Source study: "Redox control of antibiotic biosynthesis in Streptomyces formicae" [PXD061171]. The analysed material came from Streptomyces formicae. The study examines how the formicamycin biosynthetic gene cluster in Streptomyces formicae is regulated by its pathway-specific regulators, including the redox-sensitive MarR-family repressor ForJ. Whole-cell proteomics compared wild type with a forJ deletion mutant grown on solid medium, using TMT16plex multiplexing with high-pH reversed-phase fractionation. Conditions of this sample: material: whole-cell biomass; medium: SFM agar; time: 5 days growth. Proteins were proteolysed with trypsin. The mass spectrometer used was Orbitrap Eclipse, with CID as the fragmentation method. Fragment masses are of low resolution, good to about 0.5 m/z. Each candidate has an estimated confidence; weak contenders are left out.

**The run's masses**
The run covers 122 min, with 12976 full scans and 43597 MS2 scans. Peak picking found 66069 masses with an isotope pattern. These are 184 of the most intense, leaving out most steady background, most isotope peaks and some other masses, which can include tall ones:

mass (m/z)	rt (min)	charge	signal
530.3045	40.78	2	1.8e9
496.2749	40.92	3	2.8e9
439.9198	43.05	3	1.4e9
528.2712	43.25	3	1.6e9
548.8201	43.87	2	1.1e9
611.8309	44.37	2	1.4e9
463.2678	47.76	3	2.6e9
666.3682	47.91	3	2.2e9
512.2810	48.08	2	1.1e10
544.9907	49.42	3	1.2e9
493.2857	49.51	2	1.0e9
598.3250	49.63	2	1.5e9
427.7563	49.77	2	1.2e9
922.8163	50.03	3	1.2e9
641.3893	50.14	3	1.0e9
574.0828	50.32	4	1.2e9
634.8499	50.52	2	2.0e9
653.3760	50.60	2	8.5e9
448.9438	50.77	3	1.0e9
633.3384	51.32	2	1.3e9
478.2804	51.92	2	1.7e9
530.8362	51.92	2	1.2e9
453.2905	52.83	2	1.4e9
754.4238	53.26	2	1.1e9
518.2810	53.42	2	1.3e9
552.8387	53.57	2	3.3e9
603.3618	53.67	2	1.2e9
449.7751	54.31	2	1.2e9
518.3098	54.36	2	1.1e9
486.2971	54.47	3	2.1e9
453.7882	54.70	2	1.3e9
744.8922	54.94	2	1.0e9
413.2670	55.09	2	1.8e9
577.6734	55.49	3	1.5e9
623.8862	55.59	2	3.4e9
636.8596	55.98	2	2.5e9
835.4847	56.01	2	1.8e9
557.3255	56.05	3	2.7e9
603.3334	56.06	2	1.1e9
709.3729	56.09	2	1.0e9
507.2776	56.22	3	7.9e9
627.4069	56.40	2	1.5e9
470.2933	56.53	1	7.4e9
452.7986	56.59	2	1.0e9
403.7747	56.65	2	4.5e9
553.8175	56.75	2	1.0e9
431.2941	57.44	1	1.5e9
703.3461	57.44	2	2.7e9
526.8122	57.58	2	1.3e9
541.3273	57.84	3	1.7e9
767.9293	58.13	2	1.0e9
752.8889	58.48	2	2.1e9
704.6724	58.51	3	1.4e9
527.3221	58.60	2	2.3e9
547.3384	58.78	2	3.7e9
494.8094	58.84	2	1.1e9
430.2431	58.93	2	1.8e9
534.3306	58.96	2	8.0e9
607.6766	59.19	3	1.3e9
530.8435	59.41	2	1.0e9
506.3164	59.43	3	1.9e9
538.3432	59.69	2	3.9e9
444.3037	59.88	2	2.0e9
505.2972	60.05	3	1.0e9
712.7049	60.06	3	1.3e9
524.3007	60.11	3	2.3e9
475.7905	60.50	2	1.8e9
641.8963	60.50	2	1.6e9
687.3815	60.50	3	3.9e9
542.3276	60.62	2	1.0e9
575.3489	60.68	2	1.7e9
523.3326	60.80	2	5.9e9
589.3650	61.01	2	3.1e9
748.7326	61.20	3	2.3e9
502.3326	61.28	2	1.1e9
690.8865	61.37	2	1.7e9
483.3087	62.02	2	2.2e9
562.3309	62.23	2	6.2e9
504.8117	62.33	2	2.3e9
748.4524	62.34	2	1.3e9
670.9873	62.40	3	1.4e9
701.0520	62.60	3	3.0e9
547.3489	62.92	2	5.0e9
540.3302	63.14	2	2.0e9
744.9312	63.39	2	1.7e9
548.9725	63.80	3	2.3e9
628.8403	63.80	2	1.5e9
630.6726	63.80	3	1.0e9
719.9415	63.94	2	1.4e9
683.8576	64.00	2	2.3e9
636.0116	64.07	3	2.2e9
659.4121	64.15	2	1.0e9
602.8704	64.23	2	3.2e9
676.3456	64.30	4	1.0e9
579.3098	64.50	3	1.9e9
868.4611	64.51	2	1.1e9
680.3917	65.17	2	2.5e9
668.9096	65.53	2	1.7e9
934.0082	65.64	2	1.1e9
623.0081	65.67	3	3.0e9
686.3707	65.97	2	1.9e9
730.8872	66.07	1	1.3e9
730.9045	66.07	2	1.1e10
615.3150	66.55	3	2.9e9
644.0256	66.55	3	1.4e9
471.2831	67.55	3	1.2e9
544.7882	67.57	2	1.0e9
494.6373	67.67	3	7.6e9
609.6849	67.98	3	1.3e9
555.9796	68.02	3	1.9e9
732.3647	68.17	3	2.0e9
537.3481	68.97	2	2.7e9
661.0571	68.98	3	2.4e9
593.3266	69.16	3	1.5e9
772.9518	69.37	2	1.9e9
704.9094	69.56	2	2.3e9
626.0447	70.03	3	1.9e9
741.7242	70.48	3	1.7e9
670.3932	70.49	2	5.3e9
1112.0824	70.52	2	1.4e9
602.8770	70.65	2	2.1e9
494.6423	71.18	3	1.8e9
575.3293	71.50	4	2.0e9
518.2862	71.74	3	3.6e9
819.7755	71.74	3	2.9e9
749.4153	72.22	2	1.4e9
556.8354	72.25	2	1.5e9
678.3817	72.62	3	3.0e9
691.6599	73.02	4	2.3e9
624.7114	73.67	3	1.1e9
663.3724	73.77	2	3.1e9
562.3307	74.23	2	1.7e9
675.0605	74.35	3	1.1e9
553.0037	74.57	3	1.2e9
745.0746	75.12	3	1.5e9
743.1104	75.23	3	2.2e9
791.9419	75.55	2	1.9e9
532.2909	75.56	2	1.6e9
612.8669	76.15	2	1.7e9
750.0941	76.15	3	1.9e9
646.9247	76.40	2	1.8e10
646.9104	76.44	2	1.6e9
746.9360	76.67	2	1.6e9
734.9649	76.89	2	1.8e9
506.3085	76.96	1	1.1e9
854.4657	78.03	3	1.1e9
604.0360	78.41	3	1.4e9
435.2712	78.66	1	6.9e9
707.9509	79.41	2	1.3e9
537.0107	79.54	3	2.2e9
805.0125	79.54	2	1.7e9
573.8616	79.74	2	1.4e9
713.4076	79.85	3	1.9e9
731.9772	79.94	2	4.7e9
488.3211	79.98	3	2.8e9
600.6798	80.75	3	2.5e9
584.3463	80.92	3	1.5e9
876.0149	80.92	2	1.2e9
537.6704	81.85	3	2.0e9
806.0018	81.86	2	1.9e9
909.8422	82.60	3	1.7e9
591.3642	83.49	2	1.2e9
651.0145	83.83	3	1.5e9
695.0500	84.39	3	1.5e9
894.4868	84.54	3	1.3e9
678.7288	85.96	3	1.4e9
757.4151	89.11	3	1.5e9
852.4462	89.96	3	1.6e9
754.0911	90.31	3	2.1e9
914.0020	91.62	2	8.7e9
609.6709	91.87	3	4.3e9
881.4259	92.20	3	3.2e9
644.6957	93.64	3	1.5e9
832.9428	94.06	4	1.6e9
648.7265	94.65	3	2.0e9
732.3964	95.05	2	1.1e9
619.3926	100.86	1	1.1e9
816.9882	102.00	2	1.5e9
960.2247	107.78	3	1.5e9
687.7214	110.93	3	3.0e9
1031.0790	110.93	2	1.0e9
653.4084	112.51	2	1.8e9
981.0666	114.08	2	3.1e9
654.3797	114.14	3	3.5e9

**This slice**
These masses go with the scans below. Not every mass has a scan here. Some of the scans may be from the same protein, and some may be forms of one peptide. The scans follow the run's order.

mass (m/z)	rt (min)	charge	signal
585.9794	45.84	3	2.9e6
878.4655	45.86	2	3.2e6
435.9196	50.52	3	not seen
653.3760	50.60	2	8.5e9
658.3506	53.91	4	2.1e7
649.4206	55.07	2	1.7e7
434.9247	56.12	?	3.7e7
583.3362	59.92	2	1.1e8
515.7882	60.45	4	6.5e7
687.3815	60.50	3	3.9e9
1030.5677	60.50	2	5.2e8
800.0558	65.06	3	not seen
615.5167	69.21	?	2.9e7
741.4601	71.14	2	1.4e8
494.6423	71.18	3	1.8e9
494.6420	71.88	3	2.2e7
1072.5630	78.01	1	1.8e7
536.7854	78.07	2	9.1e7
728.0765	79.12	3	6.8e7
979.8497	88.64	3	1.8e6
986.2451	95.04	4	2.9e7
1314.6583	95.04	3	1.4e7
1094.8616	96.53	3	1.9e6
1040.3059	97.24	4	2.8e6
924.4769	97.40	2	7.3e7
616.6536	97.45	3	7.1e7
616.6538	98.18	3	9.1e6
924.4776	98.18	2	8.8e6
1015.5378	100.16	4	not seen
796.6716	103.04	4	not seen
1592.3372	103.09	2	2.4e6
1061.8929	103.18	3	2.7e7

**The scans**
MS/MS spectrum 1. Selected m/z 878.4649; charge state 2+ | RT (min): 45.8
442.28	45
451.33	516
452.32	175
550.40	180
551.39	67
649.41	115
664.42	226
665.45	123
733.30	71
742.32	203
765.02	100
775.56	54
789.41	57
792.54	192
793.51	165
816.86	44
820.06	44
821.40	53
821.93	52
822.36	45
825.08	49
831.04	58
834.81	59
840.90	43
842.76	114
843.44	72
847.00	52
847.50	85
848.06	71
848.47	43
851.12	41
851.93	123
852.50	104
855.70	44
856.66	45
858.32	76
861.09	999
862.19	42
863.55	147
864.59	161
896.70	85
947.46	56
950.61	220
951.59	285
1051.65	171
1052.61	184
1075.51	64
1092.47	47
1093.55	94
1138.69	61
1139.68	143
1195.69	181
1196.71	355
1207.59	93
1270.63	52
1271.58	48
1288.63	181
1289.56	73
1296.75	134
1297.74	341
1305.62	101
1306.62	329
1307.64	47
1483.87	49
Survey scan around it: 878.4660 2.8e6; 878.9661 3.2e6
Fragment matches:
mz,ion
451.33,y1
550.40,y2
664.42,y3
792.54,y4
863.55,y5
950.61,y6
1051.65,y7
1138.69,y8
1195.69,y9
1296.75,y10
821.93,y13^2
1092.47,b11
1305.62,b13
775.56,y4-NH3
442.28,b4-H2O
789.41,b8-NH3
947.46,b10-NH3
1075.51,b11-NH3
1288.63,b13-NH3
452.32,y1 13C
551.39,y2 13C
665.45,y3 13C
1289.56,b13-NH3 13C
Leading candidate: LC(+57.02)SVTGSTSAQNVK(+304.21) (99%)
Source protein: Glutamate-binding protein of ABC transporter system (KY5_5909c, A0A291QHD0)

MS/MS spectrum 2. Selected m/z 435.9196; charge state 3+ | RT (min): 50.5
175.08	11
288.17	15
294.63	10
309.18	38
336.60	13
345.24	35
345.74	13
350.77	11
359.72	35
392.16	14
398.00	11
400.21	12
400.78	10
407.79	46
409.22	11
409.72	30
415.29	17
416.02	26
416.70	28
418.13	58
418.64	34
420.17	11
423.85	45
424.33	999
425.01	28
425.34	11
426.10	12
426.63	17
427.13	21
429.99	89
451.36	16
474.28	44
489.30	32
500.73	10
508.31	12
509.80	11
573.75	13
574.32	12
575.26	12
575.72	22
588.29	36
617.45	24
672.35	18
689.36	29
Fragment matches:
mz,ion
474.28,y4
588.29,y5
689.36,y6
345.24,y6^2
489.30,b2
617.45,b3
359.72,b4^2
416.70,b5^2
407.79,b5-H2O^2
429.99,precursor-H2O^3
Leading candidate: (+304.21)-LAQTNGELR (99%)
Source protein: Uncharacterized protein (KY5_6405c, A0A291QIZ3)

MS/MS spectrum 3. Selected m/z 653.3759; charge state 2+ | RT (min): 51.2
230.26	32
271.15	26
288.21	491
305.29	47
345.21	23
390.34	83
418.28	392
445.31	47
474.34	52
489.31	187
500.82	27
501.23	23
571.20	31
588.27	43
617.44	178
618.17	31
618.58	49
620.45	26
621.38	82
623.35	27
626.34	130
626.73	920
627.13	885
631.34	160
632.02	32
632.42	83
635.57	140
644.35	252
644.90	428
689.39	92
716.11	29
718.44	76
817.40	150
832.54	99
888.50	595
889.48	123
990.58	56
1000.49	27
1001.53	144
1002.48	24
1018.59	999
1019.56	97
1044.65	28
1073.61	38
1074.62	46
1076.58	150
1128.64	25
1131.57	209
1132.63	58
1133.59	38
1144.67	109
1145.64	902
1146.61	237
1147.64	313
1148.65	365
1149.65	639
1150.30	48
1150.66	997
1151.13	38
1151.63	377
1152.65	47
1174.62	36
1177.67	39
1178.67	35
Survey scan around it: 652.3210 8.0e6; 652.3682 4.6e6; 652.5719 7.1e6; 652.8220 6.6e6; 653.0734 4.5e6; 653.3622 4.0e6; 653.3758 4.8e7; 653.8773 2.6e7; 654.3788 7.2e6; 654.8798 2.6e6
The same neutral mass as scan 2, at another charge. The peaks in common include that scan's b2, b3, y4, y5, y6 and y6^2.
Fragment matches:
mz,ion
288.21,y2
474.34,y4
588.27,y5
689.39,y6
345.21,y6^2
817.40,y7
888.50,y8
418.28,b1
489.31,b2
617.44,b3
718.44,b4
832.54,b5
1018.59,b7
1131.57,b8
271.15,y2-NH3
571.20,y5-NH3
1000.49,b7-H2O
1001.53,b7-NH3
390.34,a1
990.58,a7
644.35,precursor-H2O^2
1002.48,b7-NH3 13C
1019.56,b7 13C
1132.63,b8 13C
Leading candidate: (+304.21)-LAQTNGELR (99%)
Source protein: Uncharacterized protein (KY5_6405c, A0A291QIZ3)

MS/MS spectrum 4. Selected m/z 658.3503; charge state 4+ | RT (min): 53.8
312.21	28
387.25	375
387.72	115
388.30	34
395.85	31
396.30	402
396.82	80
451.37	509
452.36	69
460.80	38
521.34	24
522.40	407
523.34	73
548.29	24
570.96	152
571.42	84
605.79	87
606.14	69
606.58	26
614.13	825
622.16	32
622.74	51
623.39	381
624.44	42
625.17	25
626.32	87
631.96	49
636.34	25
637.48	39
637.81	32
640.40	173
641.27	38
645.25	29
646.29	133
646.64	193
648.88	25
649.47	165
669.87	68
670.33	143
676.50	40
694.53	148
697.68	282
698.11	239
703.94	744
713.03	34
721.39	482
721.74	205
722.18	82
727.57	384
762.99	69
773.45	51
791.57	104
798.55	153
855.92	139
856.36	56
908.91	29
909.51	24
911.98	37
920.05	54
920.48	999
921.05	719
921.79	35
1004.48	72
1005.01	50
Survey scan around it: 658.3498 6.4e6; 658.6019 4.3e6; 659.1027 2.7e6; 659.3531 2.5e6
Fragment matches:
mz,ion
451.37,y1
522.40,y2
623.39,y3
312.21,y3^2
694.53,y4
791.57,y5
396.30,y5^2
460.80,y6^2
631.96,y10^2
762.99,b13^2
798.55,b14^2
855.92,b15^2
570.96,b15^3
614.13,b16^3
646.64,b17^3
670.33,b18^3
703.94,b19^3
727.57,b20^3
920.48,y6 or b16^2
452.36,y1 13C
523.34,y2 13C
624.44,y3 13C
Leading candidate: (+304.21)-LAAYAGHHEGGGVADEPATAK(+304.21) (99%)
Source protein: Uncharacterized protein (KY5_0894c, A0A291Q2S6)

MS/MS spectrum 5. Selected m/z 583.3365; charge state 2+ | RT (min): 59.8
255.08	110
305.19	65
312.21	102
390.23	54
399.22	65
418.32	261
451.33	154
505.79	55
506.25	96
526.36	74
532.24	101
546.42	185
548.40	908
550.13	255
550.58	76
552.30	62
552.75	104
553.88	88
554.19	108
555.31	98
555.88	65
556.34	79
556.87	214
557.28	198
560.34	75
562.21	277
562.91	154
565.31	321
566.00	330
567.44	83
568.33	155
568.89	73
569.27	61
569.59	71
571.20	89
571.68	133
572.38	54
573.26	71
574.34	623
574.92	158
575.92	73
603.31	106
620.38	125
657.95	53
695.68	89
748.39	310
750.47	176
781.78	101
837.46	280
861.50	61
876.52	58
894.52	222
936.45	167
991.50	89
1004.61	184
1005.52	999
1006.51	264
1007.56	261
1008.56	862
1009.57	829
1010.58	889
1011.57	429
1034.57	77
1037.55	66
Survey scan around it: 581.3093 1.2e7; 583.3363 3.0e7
Fragment matches:
mz,ion
620.38,y6
748.39,y7
418.32,b1
546.42,b2
750.47,b4
837.46,b5
894.52,b6
991.50,b7
312.21,y3-NH3
399.22,y4-NH3
876.52,b6-H2O
390.23,a1
603.31,b3 or y6-NH3
574.34,precursor-H2O^2
Leading candidate: (+304.21)-LQGFSGPR (99%)
Source protein: Uncharacterized protein (KY5_0894c, A0A291Q2S6)

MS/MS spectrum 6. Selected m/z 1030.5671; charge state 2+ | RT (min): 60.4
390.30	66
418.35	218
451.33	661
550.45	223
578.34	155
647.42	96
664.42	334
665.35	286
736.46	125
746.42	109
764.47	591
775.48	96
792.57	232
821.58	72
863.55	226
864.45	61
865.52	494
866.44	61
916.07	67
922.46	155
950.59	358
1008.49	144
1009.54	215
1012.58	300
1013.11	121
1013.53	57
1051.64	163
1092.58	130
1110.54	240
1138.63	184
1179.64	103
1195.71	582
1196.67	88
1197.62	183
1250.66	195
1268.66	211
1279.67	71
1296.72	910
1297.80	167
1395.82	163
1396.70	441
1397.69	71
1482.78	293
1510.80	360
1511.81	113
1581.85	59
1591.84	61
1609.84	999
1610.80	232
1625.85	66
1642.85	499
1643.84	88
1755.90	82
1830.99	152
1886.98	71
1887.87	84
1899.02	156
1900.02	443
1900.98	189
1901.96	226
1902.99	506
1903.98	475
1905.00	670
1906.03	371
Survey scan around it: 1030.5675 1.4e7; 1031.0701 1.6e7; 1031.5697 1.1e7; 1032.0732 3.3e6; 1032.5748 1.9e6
Against scan 1, this peptide measures about 304.20 Da heavier. The peaks in common include scan 1's y3, y4, y5, y6, y7, y8, y9 and y10. Moved by the same mass: scan 1's b11 to 1396.70, b13 to 1609.84.
Fragment matches:
mz,ion
451.33,y1
550.45,y2
664.42,y3
792.57,y4
863.55,y5
950.59,y6
1051.64,y7
1138.63,y8
1195.71,y9
1296.72,y10
1395.82,y11
1482.78,y12
1642.85,y13
418.35,b1
578.34,b2
665.35,b3
764.47,b4
865.52,b5
922.46,b6
1009.54,b7
1110.54,b8
1197.62,b9
1268.66,b10
1396.70,b11
1510.80,b12
1609.84,b13
775.48,y4-NH3
1279.67,y10-NH3
1625.85,y13-NH3
746.42,b4-H2O
1092.58,b8-H2O
1179.64,b9-H2O
1250.66,b10-H2O
1591.84,b13-H2O
390.30,a1
736.46,a4
1581.85,a13
647.42,y3-NH3 or b3-H2O
864.45,y5 13C
866.44,b5 13C
1196.67,y9 13C
1297.80,y10 13C
1397.69,b11 13C
1511.81,b12 13C
1610.80,b13 13C
1643.84,y13 13C
Leading candidate: (+304.21)-LC(+57.02)SVTGSTSAQNVK(+304.21) (99%)
Source protein: Glutamate-binding protein of ABC transporter system (KY5_5909c, A0A291QHD0)

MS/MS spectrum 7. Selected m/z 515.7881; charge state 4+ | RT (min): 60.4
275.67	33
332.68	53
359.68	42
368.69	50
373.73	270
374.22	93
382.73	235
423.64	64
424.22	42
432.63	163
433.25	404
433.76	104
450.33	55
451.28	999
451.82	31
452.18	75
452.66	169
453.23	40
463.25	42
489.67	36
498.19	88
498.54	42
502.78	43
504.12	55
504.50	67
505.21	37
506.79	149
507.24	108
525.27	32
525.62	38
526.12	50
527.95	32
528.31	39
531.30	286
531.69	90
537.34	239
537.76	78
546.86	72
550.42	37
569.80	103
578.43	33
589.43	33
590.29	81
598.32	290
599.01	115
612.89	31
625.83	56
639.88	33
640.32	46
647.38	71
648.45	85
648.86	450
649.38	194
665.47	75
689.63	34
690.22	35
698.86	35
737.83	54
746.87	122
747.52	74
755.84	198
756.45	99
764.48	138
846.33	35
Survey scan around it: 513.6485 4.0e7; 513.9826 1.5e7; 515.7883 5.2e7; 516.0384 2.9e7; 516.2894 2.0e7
Same neutral mass as scan 6, in a different charge state and at about the same time. The peaks in common include that scan's b2, b3, b4 and y1.
Fragment matches:
mz,ion
451.28,y1
569.80,y8^2
598.32,y9^2
648.86,y10^2
578.43,b2
665.47,b3
764.48,b4
755.84,b12^2
746.87,b12-H2O^2
433.25,y1-H2O or b5^2
Leading candidate: (+304.21)-LC(+57.02)SVTGSTSAQNVK(+304.21) (99%)
Source protein: Glutamate-binding protein of ABC transporter system (KY5_5909c, A0A291QHD0)

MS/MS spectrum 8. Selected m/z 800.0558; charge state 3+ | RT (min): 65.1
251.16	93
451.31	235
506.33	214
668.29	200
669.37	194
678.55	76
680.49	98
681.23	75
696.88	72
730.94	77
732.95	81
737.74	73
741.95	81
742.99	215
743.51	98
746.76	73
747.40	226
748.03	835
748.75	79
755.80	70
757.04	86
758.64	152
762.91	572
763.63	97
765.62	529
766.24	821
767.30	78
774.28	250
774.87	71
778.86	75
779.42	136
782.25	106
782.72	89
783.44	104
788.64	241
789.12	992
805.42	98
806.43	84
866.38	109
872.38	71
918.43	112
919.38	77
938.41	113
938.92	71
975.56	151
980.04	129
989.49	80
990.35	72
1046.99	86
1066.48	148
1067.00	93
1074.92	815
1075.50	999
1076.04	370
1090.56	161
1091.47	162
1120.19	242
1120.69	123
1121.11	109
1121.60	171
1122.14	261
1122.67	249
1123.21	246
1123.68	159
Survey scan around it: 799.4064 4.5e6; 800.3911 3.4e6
Fragment matches:
mz,ion
668.29,y5
805.42,y6
918.43,y7
989.49,y8
1090.56,y9
680.49,y12^2
737.74,y13^2
1074.92,y20^2
251.16,b2
766.24,b7
866.38,b17^2
506.33,y3-H2O or b5-H2O
788.64,y14^2 or b16-H2O^2
938.41,y17^2 or b19^2
767.30,b7 13C
919.38,y7 13C
Leading candidate: LHGSENQGTDGLVTAIHGSYWR (99%)
Source protein: Uncharacterized protein (KY5_6405c, A0A291QIZ3)

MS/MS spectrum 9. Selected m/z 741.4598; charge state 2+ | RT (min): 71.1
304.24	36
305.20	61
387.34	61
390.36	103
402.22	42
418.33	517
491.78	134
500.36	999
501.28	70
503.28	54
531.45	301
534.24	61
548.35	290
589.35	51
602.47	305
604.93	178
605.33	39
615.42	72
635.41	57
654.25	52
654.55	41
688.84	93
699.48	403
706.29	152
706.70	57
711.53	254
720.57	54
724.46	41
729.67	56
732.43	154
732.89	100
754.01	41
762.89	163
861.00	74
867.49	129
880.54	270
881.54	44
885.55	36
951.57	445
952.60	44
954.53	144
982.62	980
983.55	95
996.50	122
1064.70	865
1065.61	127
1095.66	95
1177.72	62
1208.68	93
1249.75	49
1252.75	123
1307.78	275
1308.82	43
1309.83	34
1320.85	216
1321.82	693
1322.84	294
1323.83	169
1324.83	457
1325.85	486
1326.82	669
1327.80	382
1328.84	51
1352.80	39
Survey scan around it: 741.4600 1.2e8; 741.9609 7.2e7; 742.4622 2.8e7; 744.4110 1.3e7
Fragment matches:
mz,ion
387.34,y3
500.36,y4
615.42,y5
880.54,y7
951.57,y8
1064.70,y9
418.33,b1
531.45,b2
602.47,b3
867.49,b5
982.62,b6
491.78,b6^2
1095.66,b7
548.35,b7^2
1208.68,b8
604.93,b8^2
1307.78,b9
390.36,a1
503.28,a2
711.53,a4
732.43,precursor-H2O^2
501.28,y4 13C
881.54,y7 13C
952.60,y8 13C
983.55,b6 13C
1065.61,y9 13C
1308.82,b9 13C
Leading candidate: (+304.21)-LLAHQDLLVR (99%)
Source protein: Glutamate-binding protein of ABC transporter system (KY5_5909c, A0A291QHD0)

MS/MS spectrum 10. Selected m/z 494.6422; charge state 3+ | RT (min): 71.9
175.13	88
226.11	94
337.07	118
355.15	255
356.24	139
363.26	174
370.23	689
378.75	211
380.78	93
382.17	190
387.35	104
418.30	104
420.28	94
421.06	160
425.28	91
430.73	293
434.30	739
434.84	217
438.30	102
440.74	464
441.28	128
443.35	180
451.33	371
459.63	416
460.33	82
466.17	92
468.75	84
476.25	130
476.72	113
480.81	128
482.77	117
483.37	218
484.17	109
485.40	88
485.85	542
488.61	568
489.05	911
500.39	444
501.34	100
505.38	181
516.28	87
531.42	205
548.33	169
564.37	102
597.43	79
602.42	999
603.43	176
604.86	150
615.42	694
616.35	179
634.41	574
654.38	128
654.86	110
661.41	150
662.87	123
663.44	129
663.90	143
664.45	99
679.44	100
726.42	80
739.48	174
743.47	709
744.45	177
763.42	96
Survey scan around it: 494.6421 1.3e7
The same neutral mass as scan 9, at another charge. The peaks in common include that scan's b1, b2, b3, b7^2, b8^2, y3, y4 and y5.
Fragment matches:
mz,ion
175.13,y1
387.35,y3
500.39,y4
615.42,y5
743.47,y6
440.74,y7^2
476.25,y8^2
418.30,b1
531.42,b2
602.42,b3
739.48,b4
434.30,b5^2
548.33,b7^2
604.86,b8^2
654.38,b9^2
597.43,y5-H2O
370.23,b4^2 or y3-NH3
489.05,precursor-H2O^3
501.34,y4 13C
603.43,b3 13C
616.35,y5 13C
744.45,y6 13C
Leading candidate: (+304.21)-LLAHQDLLVR (99%)
Source protein: Glutamate-binding protein of ABC transporter system (KY5_5909c, A0A291QHD0)

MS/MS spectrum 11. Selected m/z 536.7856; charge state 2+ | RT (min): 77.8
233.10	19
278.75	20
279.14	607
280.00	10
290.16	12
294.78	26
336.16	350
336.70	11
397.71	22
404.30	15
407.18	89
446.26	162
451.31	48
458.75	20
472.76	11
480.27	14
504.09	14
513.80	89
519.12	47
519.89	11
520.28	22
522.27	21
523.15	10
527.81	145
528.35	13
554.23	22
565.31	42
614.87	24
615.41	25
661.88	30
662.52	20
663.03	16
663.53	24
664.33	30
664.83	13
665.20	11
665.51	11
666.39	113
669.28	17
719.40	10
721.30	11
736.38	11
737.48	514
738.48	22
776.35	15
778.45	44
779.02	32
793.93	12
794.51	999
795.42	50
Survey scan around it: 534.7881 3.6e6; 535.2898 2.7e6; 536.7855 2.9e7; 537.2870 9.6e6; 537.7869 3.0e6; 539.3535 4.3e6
Fragment matches:
mz,ion
279.14,y2
336.16,y3
407.18,y4
554.23,y5
666.39,b3
737.48,b4
794.51,b5
527.81,precursor-H2O^2
738.48,b4 13C
795.42,b5 13C
Leading candidate: (+304.21)-VDFAGPY (99%)
Source protein: Glutamate-binding protein of ABC transporter system (KY5_5909c, A0A291QHD0)

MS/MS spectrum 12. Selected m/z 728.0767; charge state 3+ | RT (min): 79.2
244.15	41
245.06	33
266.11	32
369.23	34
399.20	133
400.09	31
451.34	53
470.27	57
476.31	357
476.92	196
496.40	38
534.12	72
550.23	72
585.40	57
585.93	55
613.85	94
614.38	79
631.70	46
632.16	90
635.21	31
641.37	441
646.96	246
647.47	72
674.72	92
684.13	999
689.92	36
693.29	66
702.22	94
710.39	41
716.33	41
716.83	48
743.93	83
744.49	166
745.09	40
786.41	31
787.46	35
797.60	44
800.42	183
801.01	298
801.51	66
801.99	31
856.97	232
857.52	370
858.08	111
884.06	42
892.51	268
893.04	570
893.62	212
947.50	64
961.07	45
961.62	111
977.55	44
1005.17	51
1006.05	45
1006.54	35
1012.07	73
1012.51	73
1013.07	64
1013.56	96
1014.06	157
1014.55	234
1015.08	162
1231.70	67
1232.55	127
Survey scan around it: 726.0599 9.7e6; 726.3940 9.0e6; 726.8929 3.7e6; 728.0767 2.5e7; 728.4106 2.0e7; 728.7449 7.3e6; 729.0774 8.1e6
Fragment matches:
mz,ion
399.20,y3
470.27,y4
1013.56,y9
1231.70,y11
369.23,b1^2
476.31,b3^2
585.40,b5^2
613.85,b6^2
743.93,b8^2
800.42,b9^2
856.97,b10^2
892.51,b11^2
961.07,b12^2
641.37,b12^3
684.13,b13^3
244.15,y2-H2O
400.09,y3 13C
Leading candidate: (+304.21)-K(+304.21)VDFAGPYLLAHQD (99%)
Source protein: Glutamate-binding protein of ABC transporter system (KY5_5909c, A0A291QHD0)

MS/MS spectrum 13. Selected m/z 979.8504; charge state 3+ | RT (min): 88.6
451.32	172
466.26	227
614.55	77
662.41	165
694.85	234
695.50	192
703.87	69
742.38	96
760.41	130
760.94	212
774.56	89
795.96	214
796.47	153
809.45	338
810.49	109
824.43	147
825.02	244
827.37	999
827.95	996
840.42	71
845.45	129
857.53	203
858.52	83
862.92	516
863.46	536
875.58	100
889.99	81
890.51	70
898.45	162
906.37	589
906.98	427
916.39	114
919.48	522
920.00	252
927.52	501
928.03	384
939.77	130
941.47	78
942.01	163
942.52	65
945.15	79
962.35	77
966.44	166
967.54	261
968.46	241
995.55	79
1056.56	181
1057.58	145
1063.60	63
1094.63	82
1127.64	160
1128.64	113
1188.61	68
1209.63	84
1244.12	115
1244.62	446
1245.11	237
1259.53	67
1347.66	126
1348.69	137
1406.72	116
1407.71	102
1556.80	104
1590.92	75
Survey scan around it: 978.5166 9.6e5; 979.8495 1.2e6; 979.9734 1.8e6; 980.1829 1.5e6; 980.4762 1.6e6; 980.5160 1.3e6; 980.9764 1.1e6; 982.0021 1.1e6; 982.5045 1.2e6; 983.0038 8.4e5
Fragment matches:
mz,ion
451.32,y1
614.55,y2
742.38,y3
1056.56,y6
1127.64,y7
1347.66,y9
774.56,b5
875.58,b6
1406.72,b11
703.87,b11^2
760.41,b12^2
1590.92,b13
795.96,b13^2
824.43,b14^2
906.37,b15^2
941.47,b16^2
1244.12,b21^2
840.42,y4-NH3
967.54,y5-H2O
1188.61,b9-H2O
694.85,b11-H2O^2
1063.60,a8
857.53,y4 or b6-H2O
1057.58,y6 13C
1128.64,y7 13C
1407.71,b11 13C
Leading candidate: (+304.21)-AVDALTTDDSILAGYAAQDQYK(+304.21) (90%)
Source protein: Glutamate-binding protein of ABC transporter system (KY5_5909c, A0A291QHD0)

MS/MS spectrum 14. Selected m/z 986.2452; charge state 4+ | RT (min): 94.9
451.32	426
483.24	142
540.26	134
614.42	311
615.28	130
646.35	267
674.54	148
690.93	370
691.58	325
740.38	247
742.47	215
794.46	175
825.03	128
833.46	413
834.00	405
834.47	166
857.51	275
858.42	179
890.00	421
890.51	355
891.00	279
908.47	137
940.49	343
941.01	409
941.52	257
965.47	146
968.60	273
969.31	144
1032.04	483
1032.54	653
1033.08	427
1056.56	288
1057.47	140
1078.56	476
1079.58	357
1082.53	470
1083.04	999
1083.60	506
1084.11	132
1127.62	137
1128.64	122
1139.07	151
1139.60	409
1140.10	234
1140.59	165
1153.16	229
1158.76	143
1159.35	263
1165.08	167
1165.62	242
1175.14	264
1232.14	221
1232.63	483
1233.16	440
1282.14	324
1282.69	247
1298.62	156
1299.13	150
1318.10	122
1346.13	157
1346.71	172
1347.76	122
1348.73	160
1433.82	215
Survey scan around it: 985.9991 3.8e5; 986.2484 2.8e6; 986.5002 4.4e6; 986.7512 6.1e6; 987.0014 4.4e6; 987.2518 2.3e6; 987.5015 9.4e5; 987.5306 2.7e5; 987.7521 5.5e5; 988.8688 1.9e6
Against scan 13, the neutral mass is about 1004.42 Da heavier. Recurring here: scan 13's y1, y2, y3, y6 and y7. Moved by the same mass, divided by the ion's charge: scan 13's b13^2 to 1298.62 (b23^2 here).
Fragment matches:
mz,ion
451.32,y1
614.42,y2
742.47,y3
857.51,y4
1056.56,y6
1127.62,y7
674.54,y9^2
1032.04,y16^2
1082.53,y17^2
1139.07,y18^2
1232.14,y20^2
1282.14,y21^2
1346.13,y23^2
794.46,b4
908.47,b5
965.47,b6
1078.56,b7
1165.62,b8
940.49,b16^2
1298.62,b23^2
615.28,y2 13C
858.42,y4 13C
1057.47,y6 13C
1079.58,b7 13C
1128.64,y7 13C
Leading candidate: (+304.21)-SEC(+57.02)INGLSSGAVDALTTDDSILAGYAAQDQYK(+304.21) (99%)
Source protein: Glutamate-binding protein of ABC transporter system (KY5_5909c, A0A291QHD0)

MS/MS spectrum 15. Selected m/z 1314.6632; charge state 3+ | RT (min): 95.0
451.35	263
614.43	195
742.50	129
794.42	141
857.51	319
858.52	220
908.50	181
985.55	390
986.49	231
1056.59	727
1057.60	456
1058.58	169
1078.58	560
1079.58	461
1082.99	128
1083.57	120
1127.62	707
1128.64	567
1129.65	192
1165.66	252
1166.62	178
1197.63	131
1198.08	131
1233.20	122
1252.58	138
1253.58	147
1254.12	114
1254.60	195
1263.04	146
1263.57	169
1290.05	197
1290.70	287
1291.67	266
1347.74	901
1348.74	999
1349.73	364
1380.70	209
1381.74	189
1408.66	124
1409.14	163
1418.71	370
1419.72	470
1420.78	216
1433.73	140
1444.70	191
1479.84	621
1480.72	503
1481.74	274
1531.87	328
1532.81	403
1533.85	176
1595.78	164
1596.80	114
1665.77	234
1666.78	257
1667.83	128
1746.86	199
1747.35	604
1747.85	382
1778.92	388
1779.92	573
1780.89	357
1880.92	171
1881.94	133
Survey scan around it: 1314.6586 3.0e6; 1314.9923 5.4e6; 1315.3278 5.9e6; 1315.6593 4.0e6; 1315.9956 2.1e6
Same neutral mass as scan 14, in a different charge state and at about the same time. Recurring here: scan 14's b8, y1, y2, y3, y4, y6, y7 and y17^2.
Fragment matches:
mz,ion
451.35,y1
614.43,y2
742.50,y3
857.51,y4
985.55,y5
1056.59,y6
1127.62,y7
1290.70,y8
1347.74,y9
1418.71,y10
1531.87,y11
1082.99,y17^2
794.42,b4
908.50,b5
1078.58,b7
1165.66,b8
1252.58,b9
1380.70,b11
1665.77,b14
1778.92,b15
1263.04,b22^2
1408.66,b25^2
1253.58,b22-H2O^2
858.52,y4 13C
986.49,y5 13C
1057.60,y6 13C
1079.58,b7 13C
1128.64,y7 13C
1166.62,b8 13C
1381.74,b11 13C
1666.78,b14 13C
Leading candidate: (+304.21)-SEC(+57.02)INGLSSGAVDALTTDDSILAGYAAQDQYK(+304.21) (99%)
Source protein: Glutamate-binding protein of ABC transporter system (KY5_5909c, A0A291QHD0)

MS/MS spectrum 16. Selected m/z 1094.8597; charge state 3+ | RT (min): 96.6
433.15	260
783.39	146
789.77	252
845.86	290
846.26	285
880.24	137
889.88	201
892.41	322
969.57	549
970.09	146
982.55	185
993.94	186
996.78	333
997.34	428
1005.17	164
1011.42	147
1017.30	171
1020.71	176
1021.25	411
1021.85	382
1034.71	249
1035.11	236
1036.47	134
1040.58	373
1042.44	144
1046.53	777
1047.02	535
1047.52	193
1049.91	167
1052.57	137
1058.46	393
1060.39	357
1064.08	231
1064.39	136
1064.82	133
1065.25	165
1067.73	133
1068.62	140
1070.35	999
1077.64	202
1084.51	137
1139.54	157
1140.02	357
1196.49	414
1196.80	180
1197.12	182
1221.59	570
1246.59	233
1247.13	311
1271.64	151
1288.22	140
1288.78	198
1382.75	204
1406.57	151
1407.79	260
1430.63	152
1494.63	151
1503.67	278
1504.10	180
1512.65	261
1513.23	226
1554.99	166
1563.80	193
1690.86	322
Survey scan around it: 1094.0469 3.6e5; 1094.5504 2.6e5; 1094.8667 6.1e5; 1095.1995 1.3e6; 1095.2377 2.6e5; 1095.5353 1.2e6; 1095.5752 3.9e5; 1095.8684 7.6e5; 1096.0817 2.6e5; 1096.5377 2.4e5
Fragment matches:
mz,ion
892.41,y9
433.15,b1
1406.57,b9
1690.86,b12
997.34,b16^2
1046.53,b17^2
1140.02,b19^2
1196.49,b20^2
1246.59,b21^2
1512.65,b26^2
1288.22,b22-H2O^2
1503.67,b10-NH3 or b26-H2O^2
Leading candidate: (+304.21)-QYGTYSEC(+57.02)INGLSSGAVDALTTDDSILAG (60%)
Source protein: Glutamate-binding protein of ABC transporter system (KY5_5909c, A0A291QHD0), if the peptide is right

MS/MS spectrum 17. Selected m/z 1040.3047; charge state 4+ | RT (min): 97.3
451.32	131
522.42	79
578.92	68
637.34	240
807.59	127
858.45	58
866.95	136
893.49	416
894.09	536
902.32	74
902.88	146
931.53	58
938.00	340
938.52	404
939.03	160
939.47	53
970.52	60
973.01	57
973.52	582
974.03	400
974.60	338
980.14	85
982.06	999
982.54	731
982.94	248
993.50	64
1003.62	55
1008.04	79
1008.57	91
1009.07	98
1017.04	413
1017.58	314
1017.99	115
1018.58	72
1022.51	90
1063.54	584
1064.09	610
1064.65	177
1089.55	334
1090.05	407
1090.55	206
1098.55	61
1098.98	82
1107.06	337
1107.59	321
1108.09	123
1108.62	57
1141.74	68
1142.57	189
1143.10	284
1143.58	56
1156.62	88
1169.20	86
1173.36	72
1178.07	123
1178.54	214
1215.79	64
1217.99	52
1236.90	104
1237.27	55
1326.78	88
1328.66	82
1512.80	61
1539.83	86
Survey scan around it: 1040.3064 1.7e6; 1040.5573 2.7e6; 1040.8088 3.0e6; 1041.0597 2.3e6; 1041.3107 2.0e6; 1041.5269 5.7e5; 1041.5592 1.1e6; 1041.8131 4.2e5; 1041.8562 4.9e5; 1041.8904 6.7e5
Fragment matches:
mz,ion
451.32,y1
522.42,y2
637.34,y3
807.59,y5
993.50,y7
1156.62,y8
578.92,y8^2
982.06,y16^2
1063.54,y17^2
1107.06,y18^2
1143.10,y19^2
1178.54,y20^2
1017.58,b7
1215.79,b9
973.52,b17^2
1017.04,b18^2
1169.20,y20-H2O^2
1512.80,y27-H2O^2
1008.04,b18-H2O^2
1089.55,b19-H2O^2
Leading candidate: (+304.21)-VVDITGQVVTEDATAAASYPAPVITDIYGEAVDAK(+304.21) (90%)
Source protein: Uncharacterized protein (KY5_6405c, A0A291QIZ3)

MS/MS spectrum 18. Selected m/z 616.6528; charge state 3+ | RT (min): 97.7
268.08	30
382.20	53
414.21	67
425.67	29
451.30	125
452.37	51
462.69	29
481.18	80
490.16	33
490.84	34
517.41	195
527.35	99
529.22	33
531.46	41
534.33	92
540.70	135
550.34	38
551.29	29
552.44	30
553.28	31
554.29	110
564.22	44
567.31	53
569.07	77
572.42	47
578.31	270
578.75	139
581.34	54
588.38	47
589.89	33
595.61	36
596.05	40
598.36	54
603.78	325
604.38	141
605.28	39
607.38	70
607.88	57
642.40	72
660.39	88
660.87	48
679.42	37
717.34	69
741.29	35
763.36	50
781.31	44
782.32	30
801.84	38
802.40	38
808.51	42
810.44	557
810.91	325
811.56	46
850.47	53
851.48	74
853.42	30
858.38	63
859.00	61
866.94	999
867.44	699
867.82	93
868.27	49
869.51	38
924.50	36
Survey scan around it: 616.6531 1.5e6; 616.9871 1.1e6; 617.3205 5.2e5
Fragment matches:
mz,ion
529.22,y4
642.40,y5
741.29,y6
564.22,b3
763.36,b5
850.47,b6
554.29,b8^2
603.78,b9^2
660.39,b10^2
810.44,b12^2
866.94,b13^2
481.18,b7-H2O^2
Leading candidate: (+304.21)-DGSQASEQVLNWLP (90%)
Source protein: Uncharacterized protein (KY5_6405c, A0A291QIZ3)

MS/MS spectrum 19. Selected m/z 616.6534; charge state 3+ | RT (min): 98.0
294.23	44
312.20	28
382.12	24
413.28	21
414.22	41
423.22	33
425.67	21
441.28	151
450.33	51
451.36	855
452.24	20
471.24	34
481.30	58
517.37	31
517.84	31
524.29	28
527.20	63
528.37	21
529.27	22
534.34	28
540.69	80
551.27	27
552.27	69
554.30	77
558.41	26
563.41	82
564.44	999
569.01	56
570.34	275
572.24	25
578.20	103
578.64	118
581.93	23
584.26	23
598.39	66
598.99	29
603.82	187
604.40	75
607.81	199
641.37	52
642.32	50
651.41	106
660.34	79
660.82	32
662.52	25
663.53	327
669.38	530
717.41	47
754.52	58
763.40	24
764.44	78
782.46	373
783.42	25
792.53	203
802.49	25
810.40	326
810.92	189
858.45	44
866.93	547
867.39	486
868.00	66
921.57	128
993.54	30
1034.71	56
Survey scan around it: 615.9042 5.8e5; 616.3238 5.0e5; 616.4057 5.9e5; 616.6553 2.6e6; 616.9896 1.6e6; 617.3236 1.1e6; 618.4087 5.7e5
Same precursor as scan 18 and at about the same time. The peaks in common include scan 18's b3, b5, b9^2, b12^2, b13^2 and y4.
Fragment matches:
mz,ion
529.27,y4
564.44,b3
763.40,b5
603.82,b9^2
810.40,b12^2
866.93,b13^2
651.41,b10-H2O^2
Leading candidate: (+304.21)-DGSQASEQVLNWLP (90%)
Source protein: Uncharacterized protein (KY5_6405c, A0A291QIZ3)

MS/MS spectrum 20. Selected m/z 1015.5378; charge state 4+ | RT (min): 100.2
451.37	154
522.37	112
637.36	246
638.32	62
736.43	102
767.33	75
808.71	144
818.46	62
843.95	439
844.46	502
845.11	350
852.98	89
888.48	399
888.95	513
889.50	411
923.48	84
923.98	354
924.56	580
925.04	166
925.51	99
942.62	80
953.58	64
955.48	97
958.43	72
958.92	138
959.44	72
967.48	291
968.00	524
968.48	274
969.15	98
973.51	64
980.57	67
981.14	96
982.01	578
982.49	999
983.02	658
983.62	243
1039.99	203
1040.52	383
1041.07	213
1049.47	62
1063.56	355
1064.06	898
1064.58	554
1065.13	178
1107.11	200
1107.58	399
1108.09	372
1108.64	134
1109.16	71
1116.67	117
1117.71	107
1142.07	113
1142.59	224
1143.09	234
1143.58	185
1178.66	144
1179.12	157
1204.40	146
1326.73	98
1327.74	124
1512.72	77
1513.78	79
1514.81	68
Against scan 17, this peptide measures about 99.07 Da lighter. Shared peaks include that scan's y1, y2, y3, y16^2 and y19^2. Moved by the same mass, divided by the ion's charge: that scan's b9 to 1116.67 (b8 here), b18^2 to 968.00 (b17^2 here).
Fragment matches:
mz,ion
451.37,y1
522.37,y2
637.36,y3
736.43,y4
982.01,y16^2
1064.06,y17^2
1107.58,y18^2
1143.09,y19^2
1116.67,b8
968.00,b17^2
1049.47,b18^2
1512.72,y27-H2O^2
958.43,b17-H2O^2
1039.99,b18-H2O^2
638.32,y3 13C
Leading candidate: (+304.21)-VDITGQVVTEDATAAASYPAPVITDIYGEAVDAK(+304.21) (90%)
Source protein: Uncharacterized protein (KY5_6405c, A0A291QIZ3)

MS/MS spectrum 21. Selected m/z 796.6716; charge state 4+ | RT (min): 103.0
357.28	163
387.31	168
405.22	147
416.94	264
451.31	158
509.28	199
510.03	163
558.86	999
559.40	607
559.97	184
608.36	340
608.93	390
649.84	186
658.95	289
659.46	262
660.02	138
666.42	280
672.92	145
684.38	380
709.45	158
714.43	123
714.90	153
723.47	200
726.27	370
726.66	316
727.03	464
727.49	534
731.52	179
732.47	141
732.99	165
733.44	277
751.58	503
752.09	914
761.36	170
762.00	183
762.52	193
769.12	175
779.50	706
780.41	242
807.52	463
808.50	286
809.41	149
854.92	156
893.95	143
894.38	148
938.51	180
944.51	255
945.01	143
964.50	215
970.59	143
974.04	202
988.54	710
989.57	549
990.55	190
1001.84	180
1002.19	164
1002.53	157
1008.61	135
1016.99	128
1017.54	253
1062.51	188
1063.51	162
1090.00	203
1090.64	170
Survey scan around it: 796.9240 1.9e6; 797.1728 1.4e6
Fragment matches:
mz,ion
723.47,y6
988.54,y9
731.52,b4
1017.54,b7
1016.99,b18^2
989.57,y9 13C
Leading candidate: (+304.21)-VVDITGQVVTEDATAAASYPAPVITDIY (60%)
Source protein: Uncharacterized protein (KY5_6405c, A0A291QIZ3), if the peptide is right

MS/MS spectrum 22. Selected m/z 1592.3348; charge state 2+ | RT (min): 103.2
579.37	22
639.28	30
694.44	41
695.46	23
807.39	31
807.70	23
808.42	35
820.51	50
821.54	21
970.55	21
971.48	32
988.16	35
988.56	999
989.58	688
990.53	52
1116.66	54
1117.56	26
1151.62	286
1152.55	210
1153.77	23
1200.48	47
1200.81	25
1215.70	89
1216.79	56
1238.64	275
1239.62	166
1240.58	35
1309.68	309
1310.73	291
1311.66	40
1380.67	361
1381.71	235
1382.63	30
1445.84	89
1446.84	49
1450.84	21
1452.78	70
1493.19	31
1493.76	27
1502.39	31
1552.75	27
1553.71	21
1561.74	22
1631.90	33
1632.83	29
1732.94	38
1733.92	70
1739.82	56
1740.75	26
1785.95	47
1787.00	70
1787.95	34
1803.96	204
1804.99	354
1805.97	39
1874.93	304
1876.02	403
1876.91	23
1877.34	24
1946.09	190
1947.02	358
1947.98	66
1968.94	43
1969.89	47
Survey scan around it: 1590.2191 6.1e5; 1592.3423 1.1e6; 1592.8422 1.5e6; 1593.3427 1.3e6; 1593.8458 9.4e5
Fragment matches:
mz,ion
820.51,y7
988.56,y9
1151.62,y10
1238.64,y11
1309.68,y12
1380.67,y13
1552.75,y15
1968.94,y19
1116.66,b8
1215.70,b9
1445.84,b11
1631.90,b13
1732.94,b14
1803.96,b15
1874.93,b16
1946.09,b17
970.55,y9-H2O
971.48,y9-NH3
1785.95,b15-H2O
1787.00,b15-NH3
821.54,y7 13C
989.58,y9 13C
1117.56,b8 13C
1152.55,y10 13C
1216.79,b9 13C
1239.62,y11 13C
1310.73,y12 13C
1381.71,y13 13C
1446.84,b11 13C
1553.71,y15 13C
1632.83,b13 13C
1787.95,b15-NH3 13C
1876.02,b16 13C
1969.89,y19 13C
Leading candidate: (+304.21)-VVDITGQVVTEDATAAASYPAPVITDIY (90%)
Source protein: Uncharacterized protein (KY5_6405c, A0A291QIZ3)

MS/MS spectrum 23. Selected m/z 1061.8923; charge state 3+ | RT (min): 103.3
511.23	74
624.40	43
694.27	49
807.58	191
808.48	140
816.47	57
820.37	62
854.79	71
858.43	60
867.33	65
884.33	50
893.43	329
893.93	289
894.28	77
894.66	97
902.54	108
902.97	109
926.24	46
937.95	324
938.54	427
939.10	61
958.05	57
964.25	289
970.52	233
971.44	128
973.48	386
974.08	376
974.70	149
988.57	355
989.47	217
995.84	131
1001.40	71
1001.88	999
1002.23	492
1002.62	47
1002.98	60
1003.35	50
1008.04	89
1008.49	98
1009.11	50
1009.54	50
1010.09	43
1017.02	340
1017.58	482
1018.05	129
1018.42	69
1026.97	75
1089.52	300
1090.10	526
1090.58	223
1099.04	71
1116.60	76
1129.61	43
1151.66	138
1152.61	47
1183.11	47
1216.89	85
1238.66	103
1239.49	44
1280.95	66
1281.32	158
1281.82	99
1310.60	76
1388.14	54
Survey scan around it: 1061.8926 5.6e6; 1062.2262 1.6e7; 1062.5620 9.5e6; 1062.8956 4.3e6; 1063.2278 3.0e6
The same neutral mass as scan 22, in a different charge state and at about the same time. The peaks in common include that scan's b8, y7, y9, y10 and y11.
Fragment matches:
mz,ion
511.23,y4
624.40,y5
820.37,y7
988.57,y9
1151.66,y10
1238.66,y11
1017.58,b7
1116.60,b8
902.97,b15^2
937.95,b16^2
973.48,b17^2
1017.02,b18^2
1280.95,b23^2
970.52,y9-H2O
893.43,b15-H2O^2
1008.04,b18-H2O^2
1089.52,b19-H2O^2
971.44,y9-H2O 13C
989.47,y9 13C
1152.61,y10 13C
1239.49,y11 13C
Leading candidate: (+304.21)-VVDITGQVVTEDATAAASYPAPVITDIY (90%)
Source protein: Uncharacterized protein (KY5_6405c, A0A291QIZ3)

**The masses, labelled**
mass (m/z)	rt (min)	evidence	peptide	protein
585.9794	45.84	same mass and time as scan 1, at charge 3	LC(+57.02)SVTGSTSAQNVK(+304.21)	Glutamate-binding protein of ABC transporter system (A0A291QHD0)
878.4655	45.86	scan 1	LC(+57.02)SVTGSTSAQNVK(+304.21)	Glutamate-binding protein of ABC transporter system (A0A291QHD0)
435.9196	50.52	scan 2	(+304.21)-LAQTNGELR	Uncharacterized protein (A0A291QIZ3)
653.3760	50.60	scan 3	(+304.21)-LAQTNGELR	Uncharacterized protein (A0A291QIZ3)
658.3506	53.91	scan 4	(+304.21)-LAAYAGHHEGGGVADEPATAK(+304.21)	Uncharacterized protein (A0A291Q2S6)
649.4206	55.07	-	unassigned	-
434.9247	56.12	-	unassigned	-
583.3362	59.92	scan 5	(+304.21)-LQGFSGPR	Uncharacterized protein (A0A291Q2S6)
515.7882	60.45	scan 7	(+304.21)-LC(+57.02)SVTGSTSAQNVK(+304.21)	Glutamate-binding protein of ABC transporter system (A0A291QHD0)
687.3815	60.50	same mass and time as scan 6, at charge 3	(+304.21)-LC(+57.02)SVTGSTSAQNVK(+304.21)	Glutamate-binding protein of ABC transporter system (A0A291QHD0)
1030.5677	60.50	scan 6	(+304.21)-LC(+57.02)SVTGSTSAQNVK(+304.21)	Glutamate-binding protein of ABC transporter system (A0A291QHD0)
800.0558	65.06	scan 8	LHGSENQGTDGLVTAIHGSYWR	Uncharacterized protein (A0A291QIZ3)
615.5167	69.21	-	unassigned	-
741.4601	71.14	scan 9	(+304.21)-LLAHQDLLVR	Glutamate-binding protein of ABC transporter system (A0A291QHD0)
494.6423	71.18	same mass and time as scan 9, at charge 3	(+304.21)-LLAHQDLLVR	Glutamate-binding protein of ABC transporter system (A0A291QHD0)
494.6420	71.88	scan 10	(+304.21)-LLAHQDLLVR	Glutamate-binding protein of ABC transporter system (A0A291QHD0)
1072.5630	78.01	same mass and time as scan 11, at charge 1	(+304.21)-VDFAGPY	Glutamate-binding protein of ABC transporter system (A0A291QHD0)
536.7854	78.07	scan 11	(+304.21)-VDFAGPY	Glutamate-binding protein of ABC transporter system (A0A291QHD0)
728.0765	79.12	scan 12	(+304.21)-K(+304.21)VDFAGPYLLAHQD	Glutamate-binding protein of ABC transporter system (A0A291QHD0)
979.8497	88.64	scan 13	(+304.21)-AVDALTTDDSILAGYAAQDQYK(+304.21)	Glutamate-binding protein of ABC transporter system (A0A291QHD0)
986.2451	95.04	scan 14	(+304.21)-SEC(+57.02)INGLSSGAVDALTTDDSILAGYAAQDQYK(+304.21)	Glutamate-binding protein of ABC transporter system (A0A291QHD0)
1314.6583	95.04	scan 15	(+304.21)-SEC(+57.02)INGLSSGAVDALTTDDSILAGYAAQDQYK(+304.21)	Glutamate-binding protein of ABC transporter system (A0A291QHD0)
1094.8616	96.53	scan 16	(+304.21)-QYGTYSEC(+57.02)INGLSSGAVDALTTDDSILAG (uncertain)	Glutamate-binding protein of ABC transporter system (A0A291QHD0), if the peptide is right
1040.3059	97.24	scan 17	(+304.21)-VVDITGQVVTEDATAAASYPAPVITDIYGEAVDAK(+304.21)	Uncharacterized protein (A0A291QIZ3)
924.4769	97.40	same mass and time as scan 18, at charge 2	(+304.21)-DGSQASEQVLNWLP	Uncharacterized protein (A0A291QIZ3)
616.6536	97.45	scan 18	(+304.21)-DGSQASEQVLNWLP	Uncharacterized protein (A0A291QIZ3)
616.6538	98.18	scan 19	(+304.21)-DGSQASEQVLNWLP	Uncharacterized protein (A0A291QIZ3)
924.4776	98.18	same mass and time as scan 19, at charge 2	(+304.21)-DGSQASEQVLNWLP	Uncharacterized protein (A0A291QIZ3)
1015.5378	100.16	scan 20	(+304.21)-VDITGQVVTEDATAAASYPAPVITDIYGEAVDAK(+304.21)	Uncharacterized protein (A0A291QIZ3)
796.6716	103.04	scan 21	(+304.21)-VVDITGQVVTEDATAAASYPAPVITDIY (uncertain)	Uncharacterized protein (A0A291QIZ3), if the peptide is right
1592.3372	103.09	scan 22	(+304.21)-VVDITGQVVTEDATAAASYPAPVITDIY	Uncharacterized protein (A0A291QIZ3)
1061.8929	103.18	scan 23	(+304.21)-VVDITGQVVTEDATAAASYPAPVITDIY	Uncharacterized protein (A0A291QIZ3)

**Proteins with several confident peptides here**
- Scans 1, 6, 7, 9, 10, 11, 12, 13, 14 and 15: 6 peptides of Glutamate-binding protein of ABC transporter system (KY5_5909c, A0A291QHD0). These scans cover residues 115-132, 148-161 and 177-208 of its 277 residues. Scan 16 may belong here too.
- Scans 2, 3, 8, 17, 18, 19, 20, 22 and 23: 6 peptides of Uncharacterized protein (KY5_6405c, A0A291QIZ3). These scans cover residues 34-69, 143-177 and 219-227 of its 269 residues. Scan 21 may belong here too.
- Scans 4 and 5: 2 peptides of Uncharacterized protein (KY5_0894c, A0A291Q2S6). These scans cover residues 363-383 and 414-421 of its 430 residues.